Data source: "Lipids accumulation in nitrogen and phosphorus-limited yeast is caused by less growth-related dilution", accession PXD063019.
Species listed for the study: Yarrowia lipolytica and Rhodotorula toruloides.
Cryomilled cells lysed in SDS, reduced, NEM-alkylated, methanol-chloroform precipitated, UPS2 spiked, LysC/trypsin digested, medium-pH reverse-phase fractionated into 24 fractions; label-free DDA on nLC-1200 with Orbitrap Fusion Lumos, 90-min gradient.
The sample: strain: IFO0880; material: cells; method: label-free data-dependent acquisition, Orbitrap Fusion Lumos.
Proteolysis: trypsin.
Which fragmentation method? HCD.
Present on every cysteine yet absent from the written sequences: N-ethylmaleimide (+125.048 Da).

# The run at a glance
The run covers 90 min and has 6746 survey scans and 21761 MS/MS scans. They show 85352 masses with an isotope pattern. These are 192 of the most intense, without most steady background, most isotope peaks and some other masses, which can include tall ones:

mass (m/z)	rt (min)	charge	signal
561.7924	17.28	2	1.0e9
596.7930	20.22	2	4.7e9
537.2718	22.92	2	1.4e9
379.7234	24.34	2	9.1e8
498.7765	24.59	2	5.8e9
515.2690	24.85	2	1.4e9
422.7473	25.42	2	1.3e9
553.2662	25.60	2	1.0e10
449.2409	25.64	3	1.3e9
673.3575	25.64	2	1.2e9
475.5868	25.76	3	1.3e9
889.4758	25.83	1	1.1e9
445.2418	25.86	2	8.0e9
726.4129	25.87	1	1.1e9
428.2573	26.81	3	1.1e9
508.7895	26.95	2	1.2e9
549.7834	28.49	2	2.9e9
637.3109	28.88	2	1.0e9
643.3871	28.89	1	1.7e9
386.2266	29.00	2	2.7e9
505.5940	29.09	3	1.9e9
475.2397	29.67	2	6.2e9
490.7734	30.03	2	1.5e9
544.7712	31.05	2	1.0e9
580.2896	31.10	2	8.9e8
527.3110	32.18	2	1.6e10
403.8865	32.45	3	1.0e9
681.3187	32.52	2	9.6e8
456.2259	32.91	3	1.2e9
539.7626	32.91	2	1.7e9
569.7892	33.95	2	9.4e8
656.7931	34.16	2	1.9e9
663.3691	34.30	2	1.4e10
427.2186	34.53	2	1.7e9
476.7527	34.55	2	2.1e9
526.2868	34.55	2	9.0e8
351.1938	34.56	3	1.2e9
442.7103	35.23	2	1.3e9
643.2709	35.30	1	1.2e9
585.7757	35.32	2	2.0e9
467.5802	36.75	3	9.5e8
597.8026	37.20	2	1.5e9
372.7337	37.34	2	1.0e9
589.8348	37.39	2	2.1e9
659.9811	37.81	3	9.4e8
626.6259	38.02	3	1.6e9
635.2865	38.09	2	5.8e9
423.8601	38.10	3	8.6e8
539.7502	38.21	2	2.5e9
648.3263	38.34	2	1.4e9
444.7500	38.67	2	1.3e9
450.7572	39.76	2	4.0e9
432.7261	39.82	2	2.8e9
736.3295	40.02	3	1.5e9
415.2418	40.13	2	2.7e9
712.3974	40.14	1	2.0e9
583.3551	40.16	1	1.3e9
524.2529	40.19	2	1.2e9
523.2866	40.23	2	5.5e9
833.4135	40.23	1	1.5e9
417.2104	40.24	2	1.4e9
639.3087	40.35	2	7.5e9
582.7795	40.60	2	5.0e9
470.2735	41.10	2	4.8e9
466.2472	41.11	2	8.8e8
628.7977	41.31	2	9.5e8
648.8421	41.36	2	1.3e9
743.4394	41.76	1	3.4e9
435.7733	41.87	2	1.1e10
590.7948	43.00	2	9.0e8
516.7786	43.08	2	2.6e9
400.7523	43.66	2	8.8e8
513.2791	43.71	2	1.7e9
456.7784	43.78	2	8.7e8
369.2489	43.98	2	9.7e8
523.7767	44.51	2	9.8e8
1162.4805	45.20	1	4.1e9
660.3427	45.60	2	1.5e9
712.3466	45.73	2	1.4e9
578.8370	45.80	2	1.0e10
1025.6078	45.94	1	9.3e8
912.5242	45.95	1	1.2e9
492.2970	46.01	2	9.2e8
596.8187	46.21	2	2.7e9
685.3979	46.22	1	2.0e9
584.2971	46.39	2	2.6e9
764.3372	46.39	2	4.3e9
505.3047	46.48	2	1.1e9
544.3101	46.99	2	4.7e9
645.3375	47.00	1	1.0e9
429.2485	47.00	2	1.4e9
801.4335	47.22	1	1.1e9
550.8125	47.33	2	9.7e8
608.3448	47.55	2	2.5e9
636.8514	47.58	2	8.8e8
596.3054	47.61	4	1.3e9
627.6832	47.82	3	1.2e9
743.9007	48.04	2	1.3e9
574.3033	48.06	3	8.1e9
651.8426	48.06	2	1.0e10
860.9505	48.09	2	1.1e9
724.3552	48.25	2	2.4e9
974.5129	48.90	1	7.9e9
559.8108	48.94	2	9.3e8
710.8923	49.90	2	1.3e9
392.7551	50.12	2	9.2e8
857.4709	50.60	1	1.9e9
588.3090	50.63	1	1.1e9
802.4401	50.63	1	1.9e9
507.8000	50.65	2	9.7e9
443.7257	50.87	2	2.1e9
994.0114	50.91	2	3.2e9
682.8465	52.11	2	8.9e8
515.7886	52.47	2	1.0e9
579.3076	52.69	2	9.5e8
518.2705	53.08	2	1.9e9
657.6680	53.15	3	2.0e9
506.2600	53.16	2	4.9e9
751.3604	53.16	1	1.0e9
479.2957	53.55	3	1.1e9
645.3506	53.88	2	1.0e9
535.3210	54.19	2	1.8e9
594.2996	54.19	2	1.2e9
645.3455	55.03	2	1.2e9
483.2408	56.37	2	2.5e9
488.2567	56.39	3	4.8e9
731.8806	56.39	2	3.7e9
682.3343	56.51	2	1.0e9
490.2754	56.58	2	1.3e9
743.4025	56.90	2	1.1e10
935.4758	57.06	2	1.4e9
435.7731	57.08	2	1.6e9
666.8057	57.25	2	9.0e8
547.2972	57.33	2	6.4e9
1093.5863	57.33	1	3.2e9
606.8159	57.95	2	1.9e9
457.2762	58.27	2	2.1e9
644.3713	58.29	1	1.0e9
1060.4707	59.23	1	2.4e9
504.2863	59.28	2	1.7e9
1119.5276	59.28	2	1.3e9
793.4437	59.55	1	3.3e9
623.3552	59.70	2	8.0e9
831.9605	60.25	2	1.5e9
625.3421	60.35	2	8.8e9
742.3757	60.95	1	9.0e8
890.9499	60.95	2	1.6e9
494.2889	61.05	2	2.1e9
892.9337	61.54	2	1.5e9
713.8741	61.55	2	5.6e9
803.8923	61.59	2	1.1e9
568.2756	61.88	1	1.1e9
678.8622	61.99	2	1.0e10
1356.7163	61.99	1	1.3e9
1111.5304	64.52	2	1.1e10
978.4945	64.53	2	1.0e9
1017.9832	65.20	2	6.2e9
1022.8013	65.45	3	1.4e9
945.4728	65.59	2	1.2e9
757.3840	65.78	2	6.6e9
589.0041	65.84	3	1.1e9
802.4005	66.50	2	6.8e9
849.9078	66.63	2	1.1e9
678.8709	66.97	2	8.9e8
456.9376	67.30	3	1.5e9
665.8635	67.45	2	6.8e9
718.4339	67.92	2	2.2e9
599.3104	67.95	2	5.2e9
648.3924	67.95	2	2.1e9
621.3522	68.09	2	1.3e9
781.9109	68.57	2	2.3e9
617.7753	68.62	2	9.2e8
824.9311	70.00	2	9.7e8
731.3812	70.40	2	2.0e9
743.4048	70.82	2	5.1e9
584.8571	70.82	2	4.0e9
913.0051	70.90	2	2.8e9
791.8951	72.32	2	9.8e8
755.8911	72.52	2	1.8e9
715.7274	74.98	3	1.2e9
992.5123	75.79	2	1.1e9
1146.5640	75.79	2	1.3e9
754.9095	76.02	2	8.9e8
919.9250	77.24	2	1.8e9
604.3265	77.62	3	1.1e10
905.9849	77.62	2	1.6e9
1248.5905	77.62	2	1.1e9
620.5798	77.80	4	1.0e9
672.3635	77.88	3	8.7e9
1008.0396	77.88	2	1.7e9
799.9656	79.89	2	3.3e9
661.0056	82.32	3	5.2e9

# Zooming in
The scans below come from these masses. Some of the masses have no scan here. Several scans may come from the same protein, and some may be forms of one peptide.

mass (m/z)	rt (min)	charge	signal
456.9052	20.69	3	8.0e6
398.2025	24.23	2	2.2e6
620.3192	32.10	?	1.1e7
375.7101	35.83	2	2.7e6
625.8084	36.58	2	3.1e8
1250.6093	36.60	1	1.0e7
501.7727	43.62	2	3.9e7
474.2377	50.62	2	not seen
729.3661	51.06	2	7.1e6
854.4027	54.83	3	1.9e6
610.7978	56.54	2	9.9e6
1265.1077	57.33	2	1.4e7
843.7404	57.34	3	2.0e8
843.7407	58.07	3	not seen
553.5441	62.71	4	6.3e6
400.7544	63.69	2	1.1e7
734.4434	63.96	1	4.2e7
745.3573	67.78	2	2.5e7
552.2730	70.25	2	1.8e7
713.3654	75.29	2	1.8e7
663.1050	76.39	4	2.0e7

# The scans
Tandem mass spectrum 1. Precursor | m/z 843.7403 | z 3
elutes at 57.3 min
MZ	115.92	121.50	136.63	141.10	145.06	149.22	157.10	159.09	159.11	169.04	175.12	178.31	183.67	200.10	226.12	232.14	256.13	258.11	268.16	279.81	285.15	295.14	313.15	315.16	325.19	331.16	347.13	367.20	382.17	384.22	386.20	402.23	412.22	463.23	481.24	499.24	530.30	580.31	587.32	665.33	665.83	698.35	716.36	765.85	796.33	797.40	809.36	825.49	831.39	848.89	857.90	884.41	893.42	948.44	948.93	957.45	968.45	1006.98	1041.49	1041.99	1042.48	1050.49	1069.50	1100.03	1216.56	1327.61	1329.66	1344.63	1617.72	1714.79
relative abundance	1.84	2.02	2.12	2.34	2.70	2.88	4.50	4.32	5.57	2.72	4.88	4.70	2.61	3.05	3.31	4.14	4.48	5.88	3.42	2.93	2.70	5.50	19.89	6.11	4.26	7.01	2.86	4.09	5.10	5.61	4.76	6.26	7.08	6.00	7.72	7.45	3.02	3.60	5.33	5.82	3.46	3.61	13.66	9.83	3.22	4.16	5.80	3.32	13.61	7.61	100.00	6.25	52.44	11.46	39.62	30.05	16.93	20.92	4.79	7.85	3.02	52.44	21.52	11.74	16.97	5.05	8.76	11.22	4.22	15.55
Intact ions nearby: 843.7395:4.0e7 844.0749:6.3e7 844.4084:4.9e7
Fragment matches: 857.90 = y15²⁺, 893.42 = y16²⁺, 1050.49 = y19²⁺, 948.93 = y17-NH3²⁺, 957.45 = y17²⁺, 1069.50 = y10, 1006.98 = y18²⁺, 313.15 = b4-H2O, 1216.56 = y11, 968.45 = y9, 1714.79 = y15, 716.36 = y7, 831.39 = y8, 1100.03 = y20²⁺, 948.44 = y17-H2O²⁺, 1344.63 = y12, 765.85 = y13²⁺, 1041.99 = y19-NH3²⁺, 848.89 = y15-H2O²⁺, 412.22 = b5-H2O, 331.16 = b4, 884.41 = y16-H2O²⁺, 315.16 = SVQ internal, 258.11 = EGA internal, 809.36 = y14²⁺, 587.32 = y6, 1327.61 = y12-NH3, 175.12 = y1, 1041.49 = y19-H2O²⁺, 386.20 = SVQA internal, 157.10 = b2, 256.13 = APS internal, 159.09 = imm(W), 1617.72 = y14, 797.40 = b9-H2O, 232.14 = y2, 698.35 = y7-H2O, 226.12 = b3-H2O, 200.10 = QA internal, 530.30 = y5, 285.15 = QVG internal, 145.06 = GS internal
Interpretation: VGSSVSVQAPSWQFTHDEGAQVGR [firm]
Protein: BY PROTMAP: gi|647395795|emb|CDR37501.1| RHTO0S02e15654g1_1 [Rhodosporidium toruloides] (FGENESH: predicted gene_5.15, A0A0K3CA29)

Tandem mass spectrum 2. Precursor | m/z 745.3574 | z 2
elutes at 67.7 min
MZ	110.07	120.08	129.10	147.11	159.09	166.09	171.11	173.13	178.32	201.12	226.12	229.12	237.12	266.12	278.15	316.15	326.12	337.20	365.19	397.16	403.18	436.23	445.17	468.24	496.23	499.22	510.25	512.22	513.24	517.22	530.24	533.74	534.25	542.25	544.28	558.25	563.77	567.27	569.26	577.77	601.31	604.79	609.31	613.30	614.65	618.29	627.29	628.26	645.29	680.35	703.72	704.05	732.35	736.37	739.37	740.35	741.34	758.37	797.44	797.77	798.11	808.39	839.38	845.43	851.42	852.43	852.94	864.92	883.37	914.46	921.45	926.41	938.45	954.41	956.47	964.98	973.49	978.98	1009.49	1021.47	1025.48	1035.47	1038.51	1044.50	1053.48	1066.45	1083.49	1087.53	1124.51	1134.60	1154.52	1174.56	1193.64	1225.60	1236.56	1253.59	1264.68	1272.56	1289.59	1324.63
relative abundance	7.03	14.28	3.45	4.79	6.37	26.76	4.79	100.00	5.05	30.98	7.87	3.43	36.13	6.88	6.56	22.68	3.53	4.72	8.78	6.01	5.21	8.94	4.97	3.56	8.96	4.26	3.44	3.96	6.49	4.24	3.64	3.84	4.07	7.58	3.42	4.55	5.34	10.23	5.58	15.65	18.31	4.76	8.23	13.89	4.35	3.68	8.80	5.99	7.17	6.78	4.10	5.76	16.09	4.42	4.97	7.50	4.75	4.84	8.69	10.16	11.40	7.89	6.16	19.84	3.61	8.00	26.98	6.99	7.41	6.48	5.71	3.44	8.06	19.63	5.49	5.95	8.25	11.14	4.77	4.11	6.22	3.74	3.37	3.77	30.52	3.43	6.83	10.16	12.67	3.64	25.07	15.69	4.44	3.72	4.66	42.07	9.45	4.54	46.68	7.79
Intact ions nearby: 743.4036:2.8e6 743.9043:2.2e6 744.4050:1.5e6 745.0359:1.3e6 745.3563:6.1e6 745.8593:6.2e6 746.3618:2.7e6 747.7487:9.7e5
Fragment matches: 173.13 = a2, 1289.59 = y12, 1253.59 = b12, 237.12 = y2, 201.12 = b2, 166.09 = y1, 1154.52 = b11, 316.15 = b3, 845.43 = y8, 601.31 = y6, 732.35 = y7, 1174.56 = y11, 577.77 = b11²⁺, 120.08 = imm(F), 1087.53 = y10, 365.19 = GHAV internal, 973.49 = y9, 1324.63 = b13, 542.25 = b10²⁺, 740.35 = b7-H2O, 645.29 = b6, 110.07 = imm(H), 266.12 = GHA internal, 1083.49 = b10, 397.16 = MGHA internal, 628.26 = b6-NH3, 569.26 = b11-NH3²⁺, 956.47 = y9-NH3, 403.18 = b4, 445.17 = DSNQ internal, 758.37 = b7, 171.11 = AV internal, 741.34 = b7-NH3, 1236.56 = b12-NH3, 1272.56 = y12-NH3, 499.22 = b5-H2O, 517.22 = b5, 533.74 = b10-NH3²⁺, 1225.60 = a12, 618.29 = b12-H2O²⁺, 229.12 = ID internal, 1066.45 = b10-NH3, 544.28 = y5
Interpretation: SIDSNQLMGHAVAF [firm]
Protein: BY PROTMAP: gi|647395795|emb|CDR37501.1| RHTO0S02e15654g1_1 [Rhodosporidium toruloides] (FGENESH: predicted gene_5.15, A0A0K3CA29)

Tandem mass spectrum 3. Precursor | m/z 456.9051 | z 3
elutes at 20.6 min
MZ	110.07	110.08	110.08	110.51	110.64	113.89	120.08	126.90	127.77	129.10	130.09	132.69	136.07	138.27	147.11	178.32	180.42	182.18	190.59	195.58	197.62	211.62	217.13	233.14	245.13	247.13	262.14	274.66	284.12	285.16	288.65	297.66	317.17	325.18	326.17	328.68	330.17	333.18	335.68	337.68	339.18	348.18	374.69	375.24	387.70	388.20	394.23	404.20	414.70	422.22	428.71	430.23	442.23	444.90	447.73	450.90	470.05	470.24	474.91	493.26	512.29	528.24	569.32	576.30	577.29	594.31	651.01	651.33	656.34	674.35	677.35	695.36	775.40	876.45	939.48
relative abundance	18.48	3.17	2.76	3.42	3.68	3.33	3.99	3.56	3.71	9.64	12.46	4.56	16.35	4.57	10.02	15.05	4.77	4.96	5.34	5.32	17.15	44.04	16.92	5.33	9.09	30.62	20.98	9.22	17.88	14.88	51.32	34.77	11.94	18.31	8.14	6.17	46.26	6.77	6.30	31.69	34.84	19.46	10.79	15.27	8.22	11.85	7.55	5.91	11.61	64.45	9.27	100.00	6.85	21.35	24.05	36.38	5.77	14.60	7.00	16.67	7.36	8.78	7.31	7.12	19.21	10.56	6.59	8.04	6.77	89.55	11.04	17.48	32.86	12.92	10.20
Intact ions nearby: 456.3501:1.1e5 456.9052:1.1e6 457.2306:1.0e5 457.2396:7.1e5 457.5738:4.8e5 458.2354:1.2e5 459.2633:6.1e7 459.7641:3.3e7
Fragment matches: 430.23 = y4, 674.35 = y6, 422.22 = b3, 288.65 = b5-H2O²⁺, 211.62 = b3²⁺, 450.90 = p-H2O³⁺, 339.18 = b6-H2O²⁺, 297.66 = b5²⁺, 775.40 = y7, 337.68 = y6²⁺, 247.13 = b4²⁺, 262.14 = y2, 348.18 = b6²⁺, 577.29 = y5, 110.07 = imm(H), 284.12 = PAD internal, 695.36 = b6, 217.13 = PF-CO internal, 493.26 = b4, 285.16 = b2, 470.24 = b8²⁺, 876.45 = y8, 130.09 = y1-NH3, 388.20 = y7²⁺, 677.35 = b6-H2O, 594.31 = b5, 939.48 = b8, 147.11 = y1, 129.10 = y1-H2O, 245.13 = PF internal, 528.24 = PFPAD internal, 387.70 = b7-H2O²⁺, 394.23 = a3, 576.30 = b5-H2O, 333.18 = y3, 656.34 = y6-H2O, 328.68 = y6-H2O²⁺, 120.08 = imm(F)
Interpretation: RQHATTPFPADK [firm]
Protein: Cell wall surface anchored protein (AAT19DRAFT_10562, A0A2S9ZZ42)

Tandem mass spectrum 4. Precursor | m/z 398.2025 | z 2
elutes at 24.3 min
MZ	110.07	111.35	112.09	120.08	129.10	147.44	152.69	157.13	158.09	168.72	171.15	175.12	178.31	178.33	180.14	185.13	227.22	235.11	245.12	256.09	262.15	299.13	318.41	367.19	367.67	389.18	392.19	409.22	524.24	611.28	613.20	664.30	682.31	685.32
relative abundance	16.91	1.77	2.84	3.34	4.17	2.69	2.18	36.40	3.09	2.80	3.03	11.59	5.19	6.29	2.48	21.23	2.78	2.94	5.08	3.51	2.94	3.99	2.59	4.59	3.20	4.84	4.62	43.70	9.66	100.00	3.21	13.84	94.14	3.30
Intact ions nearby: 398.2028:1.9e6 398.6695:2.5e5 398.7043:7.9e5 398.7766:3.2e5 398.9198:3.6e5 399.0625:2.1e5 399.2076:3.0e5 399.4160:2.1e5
Fragment matches: 611.28 = y5, 682.31 = y6, 409.22 = y3, 157.13 = a2, 185.13 = b2, 664.30 = y6-H2O, 175.12 = y1, 524.24 = y4, 245.12 = y2-NH3, 392.19 = y3-NH3, 120.08 = imm(F), 158.09 = y1-NH3, 262.15 = y2, 235.11 = FS internal, 112.09 = imm(R-NH3)
Interpretation: IASDFSR [firm]
Protein: a variant or close relative of CCR4-Not complex 3'-5'-exoribonuclease subunit Ccr4 (Rt10032_c03g1422, A0A511KBR4)

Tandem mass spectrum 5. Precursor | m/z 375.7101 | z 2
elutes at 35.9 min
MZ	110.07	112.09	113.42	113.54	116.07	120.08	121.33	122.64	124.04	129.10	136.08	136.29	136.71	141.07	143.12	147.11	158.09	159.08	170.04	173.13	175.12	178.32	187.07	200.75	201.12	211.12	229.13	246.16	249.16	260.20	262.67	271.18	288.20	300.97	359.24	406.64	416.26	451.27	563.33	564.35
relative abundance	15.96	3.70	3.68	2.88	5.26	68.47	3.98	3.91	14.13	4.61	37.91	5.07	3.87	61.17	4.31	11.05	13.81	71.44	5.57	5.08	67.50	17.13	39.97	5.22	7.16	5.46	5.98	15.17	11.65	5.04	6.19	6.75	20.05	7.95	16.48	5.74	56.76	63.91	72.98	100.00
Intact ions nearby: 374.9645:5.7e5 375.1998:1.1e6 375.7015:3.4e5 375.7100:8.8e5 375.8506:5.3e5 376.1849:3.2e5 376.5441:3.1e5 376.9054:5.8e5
Fragment matches: none
Interpretation: no peptide assigned

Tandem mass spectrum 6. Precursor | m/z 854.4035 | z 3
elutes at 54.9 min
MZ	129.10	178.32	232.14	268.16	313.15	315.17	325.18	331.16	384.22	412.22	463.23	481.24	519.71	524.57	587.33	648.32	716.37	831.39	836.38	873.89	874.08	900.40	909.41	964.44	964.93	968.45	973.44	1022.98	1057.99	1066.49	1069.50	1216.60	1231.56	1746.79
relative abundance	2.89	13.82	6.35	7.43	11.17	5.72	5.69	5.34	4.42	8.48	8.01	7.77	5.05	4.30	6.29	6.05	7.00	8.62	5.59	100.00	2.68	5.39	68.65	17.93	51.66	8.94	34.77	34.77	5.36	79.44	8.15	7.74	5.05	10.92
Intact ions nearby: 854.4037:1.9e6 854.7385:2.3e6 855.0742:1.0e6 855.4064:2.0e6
Compared with scan 1, the neutral mass is about 31.99 Da heavier. Recurring here: that scan's b4, y2, y6, y7, y8, y9 and y10. Shifted by that mass, divided by the ion's charge: scan 1's y15 to 1746.79, y15²⁺ to 873.89, y16²⁺ to 909.41, y17²⁺ to 973.44, y18²⁺ to 1022.98.
Fragment matches: 873.89 = y15²⁺, 1066.49 = y19²⁺, 909.41 = y16²⁺, 964.93 = y17-NH3²⁺, 973.44 = y17²⁺, 1022.98 = y18²⁺, 964.44 = y17-H2O²⁺, 313.15 = b4-H2O, 1746.79 = y15, 968.45 = y9, 831.39 = y8, 412.22 = b5-H2O, 1069.50 = y10, 716.37 = y7, 232.14 = y2, 587.33 = y6, 315.17 = SVQ internal, 900.40 = y16-H2O²⁺, 1057.99 = y19-NH3²⁺, 331.16 = b4, 1231.56 = y23²⁺, 129.10 = a2
Interpretation: VGSSVSVQAPSW[Dioxidation]QFTHDEGAQVGR [fair]
Protein: BY PROTMAP: gi|647395795|emb|CDR37501.1| RHTO0S02e15654g1_1 [Rhodosporidium toruloides] (FGENESH: predicted gene_5.15, A0A0K3CA29), if the peptide is right

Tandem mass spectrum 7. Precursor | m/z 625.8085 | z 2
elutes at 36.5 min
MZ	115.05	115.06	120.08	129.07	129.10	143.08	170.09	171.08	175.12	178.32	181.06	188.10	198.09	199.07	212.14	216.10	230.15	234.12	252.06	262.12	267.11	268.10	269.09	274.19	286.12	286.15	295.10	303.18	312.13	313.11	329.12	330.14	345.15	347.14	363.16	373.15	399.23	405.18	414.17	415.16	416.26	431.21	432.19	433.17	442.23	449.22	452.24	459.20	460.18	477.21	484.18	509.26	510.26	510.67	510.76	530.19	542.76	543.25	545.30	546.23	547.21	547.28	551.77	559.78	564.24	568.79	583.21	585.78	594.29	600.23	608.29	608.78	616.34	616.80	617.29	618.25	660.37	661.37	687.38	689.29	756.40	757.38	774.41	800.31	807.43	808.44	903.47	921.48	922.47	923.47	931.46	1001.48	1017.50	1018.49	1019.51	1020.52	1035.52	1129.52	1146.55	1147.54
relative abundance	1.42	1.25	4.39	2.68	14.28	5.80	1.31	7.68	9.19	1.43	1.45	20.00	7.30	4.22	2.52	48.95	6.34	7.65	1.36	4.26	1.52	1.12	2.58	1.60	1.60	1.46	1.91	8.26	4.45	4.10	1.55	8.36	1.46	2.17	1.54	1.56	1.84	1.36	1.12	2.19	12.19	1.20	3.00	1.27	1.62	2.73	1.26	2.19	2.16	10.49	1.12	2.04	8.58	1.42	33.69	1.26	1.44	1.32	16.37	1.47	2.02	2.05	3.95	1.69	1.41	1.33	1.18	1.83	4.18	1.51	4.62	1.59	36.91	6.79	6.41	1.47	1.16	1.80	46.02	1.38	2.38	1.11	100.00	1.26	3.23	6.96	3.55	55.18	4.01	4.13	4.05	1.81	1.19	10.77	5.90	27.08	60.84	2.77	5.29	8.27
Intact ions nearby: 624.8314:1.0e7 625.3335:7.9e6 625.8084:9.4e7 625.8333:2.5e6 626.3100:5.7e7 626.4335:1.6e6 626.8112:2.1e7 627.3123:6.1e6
Fragment matches: 774.41 = y7, 1035.52 = y9, 921.48 = y8, 216.10 = b2, 687.38 = y6, 616.34 = y5, 188.10 = a2, 545.30 = y4, 416.26 = y3, 1018.49 = y9-NH3, 477.21 = b4, 175.12 = y1, 330.14 = b3, 303.18 = y2, 234.12 = NF-CO internal, 198.09 = b2-H2O, 616.80 = p-H2O²⁺, 143.08 = AA internal, 312.13 = b3-H2O, 120.08 = imm(F), 262.12 = NF internal, 199.07 = b2-NH3, 313.11 = b3-NH3, 903.47 = y8-H2O, 449.22 = a4, 756.40 = y7-H2O, 459.20 = b4-H2O, 460.18 = b4-NH3, 509.26 = y9-H2O²⁺, 547.21 = b5-NH3, 399.23 = y3-NH3, 559.78 = y10-H2O²⁺, 363.16 = TNF internal, 546.23 = b5-H2O, 618.25 = b6-NH3, 286.15 = y2-NH3, 345.15 = TNF-H2O internal, 564.24 = b5, 689.29 = b7-NH3, 568.79 = y10²⁺, 452.24 = y8-H2O²⁺, 1017.50 = y9-H2O, 757.38 = y7-NH3
Interpretation: NTNFSAAEIQR [firm]
Protein: Calcineurin subunit B (Rt10032_c07g3053, A0A511KGI5)
Likely interfering peptide: TKPDFIGSEVR, charge 2, m/z 624.83; its peaks: 230.15 = b2, 274.19 = y2, 442.23 = b4, 547.28 = y5, 660.37 = y6, 807.43 = y7, 922.47 = y8, 1019.51 = y9

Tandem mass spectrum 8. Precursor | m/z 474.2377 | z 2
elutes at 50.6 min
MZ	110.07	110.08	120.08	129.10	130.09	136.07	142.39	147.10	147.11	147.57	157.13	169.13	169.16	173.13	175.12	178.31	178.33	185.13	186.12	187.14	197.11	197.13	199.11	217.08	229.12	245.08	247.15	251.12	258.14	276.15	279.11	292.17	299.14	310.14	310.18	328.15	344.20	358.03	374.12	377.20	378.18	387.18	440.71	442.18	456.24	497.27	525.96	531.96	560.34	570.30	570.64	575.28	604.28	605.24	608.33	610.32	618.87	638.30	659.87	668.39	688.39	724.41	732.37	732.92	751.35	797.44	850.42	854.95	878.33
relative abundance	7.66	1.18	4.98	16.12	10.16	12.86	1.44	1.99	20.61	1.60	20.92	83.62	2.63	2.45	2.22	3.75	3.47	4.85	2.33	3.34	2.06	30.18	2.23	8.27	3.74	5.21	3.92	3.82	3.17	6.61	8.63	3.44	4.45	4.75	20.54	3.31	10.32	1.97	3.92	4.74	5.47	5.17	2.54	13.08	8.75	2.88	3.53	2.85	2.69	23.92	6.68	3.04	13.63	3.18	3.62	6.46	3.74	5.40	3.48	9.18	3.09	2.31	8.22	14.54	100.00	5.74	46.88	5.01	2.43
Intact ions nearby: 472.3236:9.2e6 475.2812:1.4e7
Fragment matches: 751.35 = y5, 169.13 = a2, 850.42 = y6, 197.13 = b2, 147.11 = y1, 310.18 = y2, 129.10 = y1-H2O, 604.28 = y4, 442.18 = FMY internal, 136.07 = imm(Y), 344.20 = b3, 130.09 = y1-NH3, 279.11 = FM internal, 378.18 = VFM internal, 638.30 = b5, 120.08 = imm(F), 247.15 = VF internal, 251.12 = FM-CO internal, 292.17 = y2-H2O, 605.24 = FMYY internal
Interpretation: PVFMYYK [good]
Protein: BY PROTMAP: gi|647395795|emb|CDR37501.1| RHTO0S02e15654g1_1 [Rhodosporidium toruloides] (FGENESH: predicted gene_5.15, A0A0K3CA29)

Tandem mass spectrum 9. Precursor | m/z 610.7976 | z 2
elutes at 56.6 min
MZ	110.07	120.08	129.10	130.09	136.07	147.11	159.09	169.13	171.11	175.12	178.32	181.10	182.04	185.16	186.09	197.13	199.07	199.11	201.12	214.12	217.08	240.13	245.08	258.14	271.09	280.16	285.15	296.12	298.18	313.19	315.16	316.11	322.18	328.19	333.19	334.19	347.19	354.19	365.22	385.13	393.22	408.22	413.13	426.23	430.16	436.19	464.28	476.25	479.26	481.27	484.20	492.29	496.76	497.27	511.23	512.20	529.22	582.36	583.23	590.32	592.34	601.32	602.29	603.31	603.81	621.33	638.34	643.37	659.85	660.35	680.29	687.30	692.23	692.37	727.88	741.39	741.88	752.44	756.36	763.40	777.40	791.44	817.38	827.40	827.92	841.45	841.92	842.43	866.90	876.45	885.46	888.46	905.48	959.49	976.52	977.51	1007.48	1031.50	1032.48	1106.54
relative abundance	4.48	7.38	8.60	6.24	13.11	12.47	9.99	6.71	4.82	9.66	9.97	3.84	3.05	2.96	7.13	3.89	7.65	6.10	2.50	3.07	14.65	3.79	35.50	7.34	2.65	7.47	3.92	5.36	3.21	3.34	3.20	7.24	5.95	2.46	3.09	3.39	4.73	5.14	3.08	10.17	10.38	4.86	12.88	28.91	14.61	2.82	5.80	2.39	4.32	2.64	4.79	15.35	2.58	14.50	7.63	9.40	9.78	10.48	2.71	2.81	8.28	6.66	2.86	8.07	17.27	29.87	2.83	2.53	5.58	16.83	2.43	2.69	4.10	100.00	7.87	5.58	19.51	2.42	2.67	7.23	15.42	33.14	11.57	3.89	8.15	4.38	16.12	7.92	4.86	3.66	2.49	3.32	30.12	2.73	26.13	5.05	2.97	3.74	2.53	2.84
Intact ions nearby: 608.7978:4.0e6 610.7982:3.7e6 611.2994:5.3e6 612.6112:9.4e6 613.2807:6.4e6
Fragment matches: 692.37 = y6, 245.08 = b2, 791.44 = y7, 905.48 = y8, 621.33 = y5, 976.52 = y9, 492.29 = y4, 217.08 = a2, 430.16 = b4, 413.13 = b4-NH3, 393.22 = y3, 529.22 = b5, 175.12 = y1, 512.20 = b5-NH3, 120.08 = imm(F), 316.11 = b3, 186.09 = AN internal, 322.18 = y2, 171.11 = VA internal, 285.15 = ANV internal, 888.46 = y8-NH3, 214.12 = NV internal, 959.49 = y9-NH3, 583.23 = b6-NH3
Interpretation: N[Deamidated]EANVAEVAFR [good]
Protein: U3 small nucleolar RNA-associated protein 5 (Rt10032_c18g5960, A0A511KNI1)

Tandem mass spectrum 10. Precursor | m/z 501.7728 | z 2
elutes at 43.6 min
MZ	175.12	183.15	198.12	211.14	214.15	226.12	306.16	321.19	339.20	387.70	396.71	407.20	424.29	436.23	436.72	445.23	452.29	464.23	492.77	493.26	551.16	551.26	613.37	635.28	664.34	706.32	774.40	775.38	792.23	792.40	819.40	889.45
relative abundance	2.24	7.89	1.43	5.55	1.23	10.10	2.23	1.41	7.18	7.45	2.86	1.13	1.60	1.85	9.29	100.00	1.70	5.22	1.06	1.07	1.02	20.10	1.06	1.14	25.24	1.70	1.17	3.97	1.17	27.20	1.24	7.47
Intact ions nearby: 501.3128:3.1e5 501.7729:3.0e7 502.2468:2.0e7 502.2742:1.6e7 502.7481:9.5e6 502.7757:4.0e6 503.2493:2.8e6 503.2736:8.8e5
Fragment matches: 445.23 = y8²⁺, 792.40 = y7, 664.34 = y6, 551.26 = y5, 226.12 = PQ internal, 436.72 = y8-NH3²⁺, 183.15 = a2, 889.45 = y8, 387.70 = y7-H2O²⁺, 339.20 = b3, 211.14 = b2, 464.23 = y4, 775.38 = y7-NH3, 396.71 = y7²⁺, 175.12 = y1, 306.16 = y2, 436.23 = y8-H2O²⁺, 452.29 = b4, 424.29 = a4, 198.12 = PQ-CO internal, 321.19 = b3-H2O, 774.40 = y7-H2O, 407.20 = y3, 493.26 = p-NH3²⁺, 492.77 = p-H2O²⁺
Interpretation: LPQLSGTMR [firm]
Protein: Vacuolar sorting protein VPS24 (Rt10032_c03g1499, A0A511KAW8)

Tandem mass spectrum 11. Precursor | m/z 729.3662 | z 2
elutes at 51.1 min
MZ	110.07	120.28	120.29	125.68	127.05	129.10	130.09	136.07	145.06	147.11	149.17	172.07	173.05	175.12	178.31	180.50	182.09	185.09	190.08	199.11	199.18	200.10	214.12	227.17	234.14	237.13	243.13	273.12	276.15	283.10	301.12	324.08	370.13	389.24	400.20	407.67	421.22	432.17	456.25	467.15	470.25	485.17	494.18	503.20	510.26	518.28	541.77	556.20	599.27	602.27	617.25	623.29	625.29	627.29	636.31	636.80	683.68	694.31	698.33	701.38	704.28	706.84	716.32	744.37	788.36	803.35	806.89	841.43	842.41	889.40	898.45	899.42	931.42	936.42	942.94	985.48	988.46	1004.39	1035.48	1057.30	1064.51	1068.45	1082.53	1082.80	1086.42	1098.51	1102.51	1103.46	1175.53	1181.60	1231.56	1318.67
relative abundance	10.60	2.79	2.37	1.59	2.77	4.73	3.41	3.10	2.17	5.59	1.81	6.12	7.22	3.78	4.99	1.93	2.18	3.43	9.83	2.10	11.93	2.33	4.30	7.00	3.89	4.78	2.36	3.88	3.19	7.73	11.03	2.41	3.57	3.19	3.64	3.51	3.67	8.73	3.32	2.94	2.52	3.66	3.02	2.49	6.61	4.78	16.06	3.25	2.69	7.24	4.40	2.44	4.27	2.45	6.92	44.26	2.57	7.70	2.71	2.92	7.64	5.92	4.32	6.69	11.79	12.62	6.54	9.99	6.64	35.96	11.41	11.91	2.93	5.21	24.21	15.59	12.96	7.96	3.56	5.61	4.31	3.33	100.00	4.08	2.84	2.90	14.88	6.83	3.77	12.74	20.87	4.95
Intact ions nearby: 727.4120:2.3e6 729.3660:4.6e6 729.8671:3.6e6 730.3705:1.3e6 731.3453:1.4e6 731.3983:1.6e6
Fragment matches: 889.40 = y7, 1231.56 = y10, 1102.51 = y9, 988.46 = y8, 199.18 = a2, 788.36 = y6, 227.17 = b2, 510.26 = y4, 625.29 = y5, 175.12 = y1, 136.07 = imm(Y), 931.42 = b8-NH3, 470.25 = b4
Interpretation: ILENVTYDYATR [firm]
Protein: Phosphoenolpyruvate carboxykinase (ATP) (AAT19DRAFT_10841, A0A2S9ZY59)

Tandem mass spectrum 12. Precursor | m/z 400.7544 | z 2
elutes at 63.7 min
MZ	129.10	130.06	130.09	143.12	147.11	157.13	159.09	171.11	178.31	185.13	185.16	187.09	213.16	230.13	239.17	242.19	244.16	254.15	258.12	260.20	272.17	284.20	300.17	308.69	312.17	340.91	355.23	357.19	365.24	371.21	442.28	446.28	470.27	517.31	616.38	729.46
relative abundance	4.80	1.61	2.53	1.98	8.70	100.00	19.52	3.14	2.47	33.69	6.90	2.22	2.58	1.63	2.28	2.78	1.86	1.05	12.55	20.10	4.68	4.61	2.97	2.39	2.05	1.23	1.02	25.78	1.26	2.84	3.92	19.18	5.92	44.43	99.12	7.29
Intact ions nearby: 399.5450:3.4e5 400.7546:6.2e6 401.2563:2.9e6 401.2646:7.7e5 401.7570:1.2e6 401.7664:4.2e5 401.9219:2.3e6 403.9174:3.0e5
Fragment matches: 157.13 = a2, 616.38 = y5, 517.31 = y4, 185.13 = b2, 357.19 = VAW internal, 260.20 = y2, 159.09 = imm(W), 446.28 = y3, 258.12 = AW internal, 147.11 = y1, 729.46 = y6, 185.16 = LV-CO internal, 470.27 = LVAW internal, 129.10 = y1-H2O, 272.17 = WL-CO internal, 284.20 = b3, 171.11 = VA internal, 300.17 = WL internal, 371.21 = AWL internal, 242.19 = y2-H2O, 213.16 = LV internal, 130.09 = y1-NH3, 308.69 = y5²⁺, 143.12 = VA-CO internal, 230.13 = AW-CO internal, 365.24 = y6²⁺, 355.23 = b4
Interpretation: ALVAWLK [tentative] or ALVAWIK [speculative]
Protein: U3 small nucleolar RNA-associated protein 5 (Rt10032_c18g5960, A0A511KNI1)

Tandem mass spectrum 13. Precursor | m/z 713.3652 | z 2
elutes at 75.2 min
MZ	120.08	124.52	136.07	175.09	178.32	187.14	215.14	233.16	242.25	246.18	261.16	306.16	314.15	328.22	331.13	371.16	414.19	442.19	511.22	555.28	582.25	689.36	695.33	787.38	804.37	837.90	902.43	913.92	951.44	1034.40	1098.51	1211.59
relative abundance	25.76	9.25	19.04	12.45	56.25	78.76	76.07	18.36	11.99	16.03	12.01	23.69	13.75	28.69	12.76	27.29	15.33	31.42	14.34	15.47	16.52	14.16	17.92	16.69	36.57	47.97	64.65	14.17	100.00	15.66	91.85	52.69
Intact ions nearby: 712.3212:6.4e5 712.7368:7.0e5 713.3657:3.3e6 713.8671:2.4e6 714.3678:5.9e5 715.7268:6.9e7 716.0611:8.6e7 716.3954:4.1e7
Fragment matches: 951.44 = y8, 1098.51 = y9, 187.14 = a2, 215.14 = b2, 1211.59 = y10, 804.37 = y7, 328.22 = b3, 120.08 = imm(F), 233.16 = LF-CO internal, 246.18 = y2, 689.36 = y6, 261.16 = LF internal
Interpretation: TLLFFDNEAEVK [firm]
Protein: Proteasome 26S subunit (FGENESH: predicted gene_5.108, A0A0K3CDM6)

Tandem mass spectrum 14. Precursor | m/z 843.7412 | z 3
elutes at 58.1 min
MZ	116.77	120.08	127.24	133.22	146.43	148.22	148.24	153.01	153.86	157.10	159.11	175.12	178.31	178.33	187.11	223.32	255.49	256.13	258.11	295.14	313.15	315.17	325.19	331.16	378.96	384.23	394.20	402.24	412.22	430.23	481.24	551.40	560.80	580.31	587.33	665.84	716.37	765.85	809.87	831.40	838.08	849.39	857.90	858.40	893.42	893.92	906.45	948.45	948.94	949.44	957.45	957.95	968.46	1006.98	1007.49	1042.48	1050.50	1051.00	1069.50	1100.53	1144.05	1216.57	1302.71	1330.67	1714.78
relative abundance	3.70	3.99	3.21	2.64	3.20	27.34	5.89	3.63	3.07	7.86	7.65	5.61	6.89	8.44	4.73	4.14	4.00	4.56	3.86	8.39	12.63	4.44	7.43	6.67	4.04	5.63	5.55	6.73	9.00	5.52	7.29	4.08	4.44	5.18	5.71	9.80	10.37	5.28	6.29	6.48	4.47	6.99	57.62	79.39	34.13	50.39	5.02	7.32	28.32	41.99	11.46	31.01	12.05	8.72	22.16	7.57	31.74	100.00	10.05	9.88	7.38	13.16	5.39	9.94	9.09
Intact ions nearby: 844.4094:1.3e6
The same precursor as scan 1. Recurring here: that scan's y11, y13²⁺, y15, y15²⁺, y16²⁺, y17²⁺, y18²⁺ and y19²⁺.
Fragment matches: 858.40 = y15²⁺ M+1, 857.90 = y15²⁺, 893.92 = y16²⁺ M+1, 949.44 = y17-NH3²⁺ M+1, 893.42 = y16²⁺, 1050.50 = y19²⁺, 948.94 = y17-NH3²⁺, 1216.57 = y11, 313.15 = b4-H2O, 968.46 = y9, 957.45 = y17²⁺, 716.37 = y7, 1069.50 = y10, 1714.78 = y15, 412.22 = b5-H2O, 1006.98 = y18²⁺, 157.10 = b2, 948.45 = y17-H2O²⁺, 849.39 = y15-NH3²⁺, 402.24 = a5, 331.16 = b4, 831.40 = y8, 587.33 = y6, 175.12 = y1, 430.23 = b5, 765.85 = y13²⁺, 256.13 = APS internal, 838.08 = p-NH3³⁺, 120.08 = imm(F), 258.11 = EGA internal
Interpretation: VGSSVSVQAPSWQFTHDEGAQVGR [firm]
Protein: BY PROTMAP: gi|647395795|emb|CDR37501.1| RHTO0S02e15654g1_1 [Rhodosporidium toruloides] (FGENESH: predicted gene_5.15, A0A0K3CA29)

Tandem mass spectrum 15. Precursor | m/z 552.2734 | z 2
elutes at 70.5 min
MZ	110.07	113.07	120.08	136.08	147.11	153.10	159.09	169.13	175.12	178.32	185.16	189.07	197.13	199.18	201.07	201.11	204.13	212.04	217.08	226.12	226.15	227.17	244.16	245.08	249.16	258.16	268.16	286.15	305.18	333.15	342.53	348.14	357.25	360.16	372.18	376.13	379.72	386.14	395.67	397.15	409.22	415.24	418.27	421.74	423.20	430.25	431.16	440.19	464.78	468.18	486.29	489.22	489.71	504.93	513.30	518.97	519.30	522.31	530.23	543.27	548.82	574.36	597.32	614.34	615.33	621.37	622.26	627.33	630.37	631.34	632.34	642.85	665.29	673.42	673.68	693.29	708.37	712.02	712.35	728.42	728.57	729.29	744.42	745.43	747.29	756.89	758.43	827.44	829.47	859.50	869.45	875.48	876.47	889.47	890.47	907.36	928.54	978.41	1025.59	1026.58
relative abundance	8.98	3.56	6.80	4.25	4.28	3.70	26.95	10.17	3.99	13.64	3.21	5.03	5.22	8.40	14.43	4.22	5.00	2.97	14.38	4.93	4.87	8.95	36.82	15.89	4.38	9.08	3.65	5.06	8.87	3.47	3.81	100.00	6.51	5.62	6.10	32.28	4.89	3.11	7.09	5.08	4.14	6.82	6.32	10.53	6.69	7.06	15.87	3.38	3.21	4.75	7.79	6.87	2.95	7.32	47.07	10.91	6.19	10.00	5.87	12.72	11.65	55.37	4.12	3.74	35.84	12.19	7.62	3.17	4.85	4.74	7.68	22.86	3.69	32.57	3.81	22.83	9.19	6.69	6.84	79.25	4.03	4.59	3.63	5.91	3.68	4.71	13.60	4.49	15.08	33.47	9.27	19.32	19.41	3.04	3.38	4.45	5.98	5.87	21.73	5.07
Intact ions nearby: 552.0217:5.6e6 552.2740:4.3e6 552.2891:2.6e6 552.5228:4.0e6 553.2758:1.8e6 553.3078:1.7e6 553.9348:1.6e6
Fragment matches: 348.14 = a2, 728.42 = y6, 244.16 = y2, 615.33 = y5, 376.13 = b2, 875.48 = y7, 201.07 = a1, 543.27 = p-H2O²⁺, 486.29 = y4, 489.22 = b3, 120.08 = imm(F), 357.25 = y3, 372.18 = IEE internal, 226.15 = y2-H2O, 729.29 = b5-H2O, 147.11 = y1, 597.32 = y5-H2O, 747.29 = b5
Interpretation: CFIEELPK [firm]
Protein: BY PROTMAP: gi|342319914|gb|EGU11859.1| Membrane protein [Rhodotorula glutinis ATCC 204091] (FGENESH: predicted gene_2.211, A0A0K3CDC5)

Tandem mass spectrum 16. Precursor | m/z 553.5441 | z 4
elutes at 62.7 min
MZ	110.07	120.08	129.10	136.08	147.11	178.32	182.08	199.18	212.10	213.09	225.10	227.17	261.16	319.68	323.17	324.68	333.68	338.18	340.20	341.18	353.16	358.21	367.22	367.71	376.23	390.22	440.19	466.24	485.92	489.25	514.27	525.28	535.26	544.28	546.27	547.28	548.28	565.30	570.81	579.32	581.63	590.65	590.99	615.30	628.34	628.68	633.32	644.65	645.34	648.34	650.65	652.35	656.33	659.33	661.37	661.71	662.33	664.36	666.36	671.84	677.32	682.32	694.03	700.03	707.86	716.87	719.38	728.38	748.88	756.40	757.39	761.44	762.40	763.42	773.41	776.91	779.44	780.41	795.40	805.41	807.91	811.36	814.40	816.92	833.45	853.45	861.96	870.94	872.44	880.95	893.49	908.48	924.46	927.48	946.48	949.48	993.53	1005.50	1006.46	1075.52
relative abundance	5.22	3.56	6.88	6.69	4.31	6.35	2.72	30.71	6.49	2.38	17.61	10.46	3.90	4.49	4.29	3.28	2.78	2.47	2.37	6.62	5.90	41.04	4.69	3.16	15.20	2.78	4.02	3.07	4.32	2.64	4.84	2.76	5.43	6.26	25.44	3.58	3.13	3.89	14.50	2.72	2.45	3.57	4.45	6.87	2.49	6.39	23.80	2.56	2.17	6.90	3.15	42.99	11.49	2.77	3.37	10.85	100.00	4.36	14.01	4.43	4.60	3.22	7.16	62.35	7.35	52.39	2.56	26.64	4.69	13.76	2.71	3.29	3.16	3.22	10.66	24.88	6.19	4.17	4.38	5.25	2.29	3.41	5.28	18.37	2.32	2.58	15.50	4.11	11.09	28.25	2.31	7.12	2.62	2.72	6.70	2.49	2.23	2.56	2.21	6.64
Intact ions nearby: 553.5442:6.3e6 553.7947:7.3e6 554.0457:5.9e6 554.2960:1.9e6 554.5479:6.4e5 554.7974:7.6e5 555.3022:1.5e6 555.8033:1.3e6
Fragment matches: 662.33 = y17³⁺, 700.03 = y18³⁺, 716.87 = y12²⁺, 652.35 = y11²⁺, 358.21 = y3, 199.18 = a2, 880.95 = y15²⁺, 728.38 = b12²⁺, 546.27 = y5, 776.91 = b13²⁺, 633.32 = y16³⁺, 816.92 = y14²⁺, 225.10 = SH internal, 861.96 = b15²⁺, 570.81 = y10²⁺, 666.36 = b6, 756.40 = y7, 872.44 = y15-NH3²⁺, 773.41 = y13²⁺, 227.17 = b2, 707.86 = y12-H2O²⁺, 908.48 = b8, 648.34 = b6-H2O, 129.10 = y1-H2O, 136.08 = imm(Y), 341.18 = y3-NH3, 212.10 = PN internal, 779.44 = b7, 353.16 = SHQ internal, 110.07 = imm(H), 514.27 = y9²⁺, 485.92 = b12³⁺, 147.11 = y1, 440.19 = SHQS internal, 261.16 = y2, 761.44 = b7-H2O, 324.68 = b6-H2O²⁺, 548.28 = YLRD internal, 466.24 = LSHQ internal, 333.68 = b6²⁺, 390.22 = b7²⁺, 927.48 = b16²⁺, 579.32 = b5, 489.25 = y4, 853.45 = b15-NH3²⁺, 719.38 = b12-H2O²⁺, 949.48 = y16²⁺, 338.18 = LSH internal, 213.09 = DP internal, 340.20 = y3-H2O, 833.45 = b14²⁺, 807.91 = y14-H2O²⁺
Interpretation: LLSHQSLEYLRDPLGMPNK [firm]
Protein: CCR4-Not complex 3'-5'-exoribonuclease subunit Ccr4 (Rt10032_c03g1422, A0A511KBR4)

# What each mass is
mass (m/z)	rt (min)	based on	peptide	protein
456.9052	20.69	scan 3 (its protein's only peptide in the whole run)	RQHATTPFPADK	Cell wall surface anchored protein (A0A2S9ZZ42) (rests on one peptide)
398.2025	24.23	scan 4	IASDFSR	a variant or close relative of CCR4-Not complex 3'-5'-exoribonuclease subunit Ccr4 (A0A511KBR4)
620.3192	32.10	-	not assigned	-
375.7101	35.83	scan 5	not assigned	-
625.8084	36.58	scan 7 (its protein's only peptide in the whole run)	NTNFSAAEIQR	Calcineurin subunit B (A0A511KGI5) (rests on one peptide)
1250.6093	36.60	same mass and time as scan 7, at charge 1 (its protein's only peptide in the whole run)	NTNFSAAEIQR	Calcineurin subunit B (A0A511KGI5) (rests on one peptide)
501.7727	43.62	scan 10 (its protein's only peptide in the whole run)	LPQLSGTMR	Vacuolar sorting protein VPS24 (A0A511KAW8) (rests on one peptide)
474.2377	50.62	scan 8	PVFMYYK	BY PROTMAP: gi|647395795|emb|CDR37501.1| RHTO0S02e15654g1_1 [Rhodosporidium toruloides] (A0A0K3CA29)
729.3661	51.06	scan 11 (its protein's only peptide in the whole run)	ILENVTYDYATR	Phosphoenolpyruvate carboxykinase (ATP) (A0A2S9ZY59) (rests on one peptide)
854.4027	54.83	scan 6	VGSSVSVQAPSW[Dioxidation]QFTHDEGAQVGR (uncertain)	BY PROTMAP: gi|647395795|emb|CDR37501.1| RHTO0S02e15654g1_1 [Rhodosporidium toruloides] (A0A0K3CA29), if the peptide is right
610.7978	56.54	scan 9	N[Deamidated]EANVAEVAFR	U3 small nucleolar RNA-associated protein 5 (A0A511KNI1)
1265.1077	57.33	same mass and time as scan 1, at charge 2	VGSSVSVQAPSWQFTHDEGAQVGR	BY PROTMAP: gi|647395795|emb|CDR37501.1| RHTO0S02e15654g1_1 [Rhodosporidium toruloides] (A0A0K3CA29)
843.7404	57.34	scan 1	VGSSVSVQAPSWQFTHDEGAQVGR	BY PROTMAP: gi|647395795|emb|CDR37501.1| RHTO0S02e15654g1_1 [Rhodosporidium toruloides] (A0A0K3CA29)
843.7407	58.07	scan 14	VGSSVSVQAPSWQFTHDEGAQVGR	BY PROTMAP: gi|647395795|emb|CDR37501.1| RHTO0S02e15654g1_1 [Rhodosporidium toruloides] (A0A0K3CA29)
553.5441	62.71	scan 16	LLSHQSLEYLRDPLGMPNK	CCR4-Not complex 3'-5'-exoribonuclease subunit Ccr4 (A0A511KBR4)
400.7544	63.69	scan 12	ALVAWLK (I or L uncertain)	U3 small nucleolar RNA-associated protein 5 (A0A511KNI1)
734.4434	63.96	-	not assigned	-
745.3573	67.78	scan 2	SIDSNQLMGHAVAF	BY PROTMAP: gi|647395795|emb|CDR37501.1| RHTO0S02e15654g1_1 [Rhodosporidium toruloides] (A0A0K3CA29)
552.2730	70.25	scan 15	CFIEELPK	BY PROTMAP: gi|342319914|gb|EGU11859.1| Membrane protein [Rhodotorula glutinis ATCC 204091] (A0A0K3CDC5)
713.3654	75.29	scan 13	TLLFFDNEAEVK	Proteasome 26S subunit (A0A0K3CDM6)
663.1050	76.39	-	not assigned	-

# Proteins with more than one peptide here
- Scans 1, 2, 8 and 14: 3 peptides of BY PROTMAP: gi|647395795|emb|CDR37501.1| RHTO0S02e15654g1_1 [Rhodosporidium toruloides] (FGENESH: predicted gene_5.15, A0A0K3CA29). These scans cover residues 108-131, 148-154 and 168-181 of its 392 residues. Scan 6 may belong here too.
- Scans 4 and 16: 2 peptides of CCR4-Not complex 3'-5'-exoribonuclease subunit Ccr4 (Rt10032_c03g1422, A0A511KBR4) or of its close relatives.
- Scans 9 and 12: 2 peptides of U3 small nucleolar RNA-associated protein 5 (Rt10032_c18g5960, A0A511KNI1). These scans cover residues 417-427 and 662-668 of its 872 residues.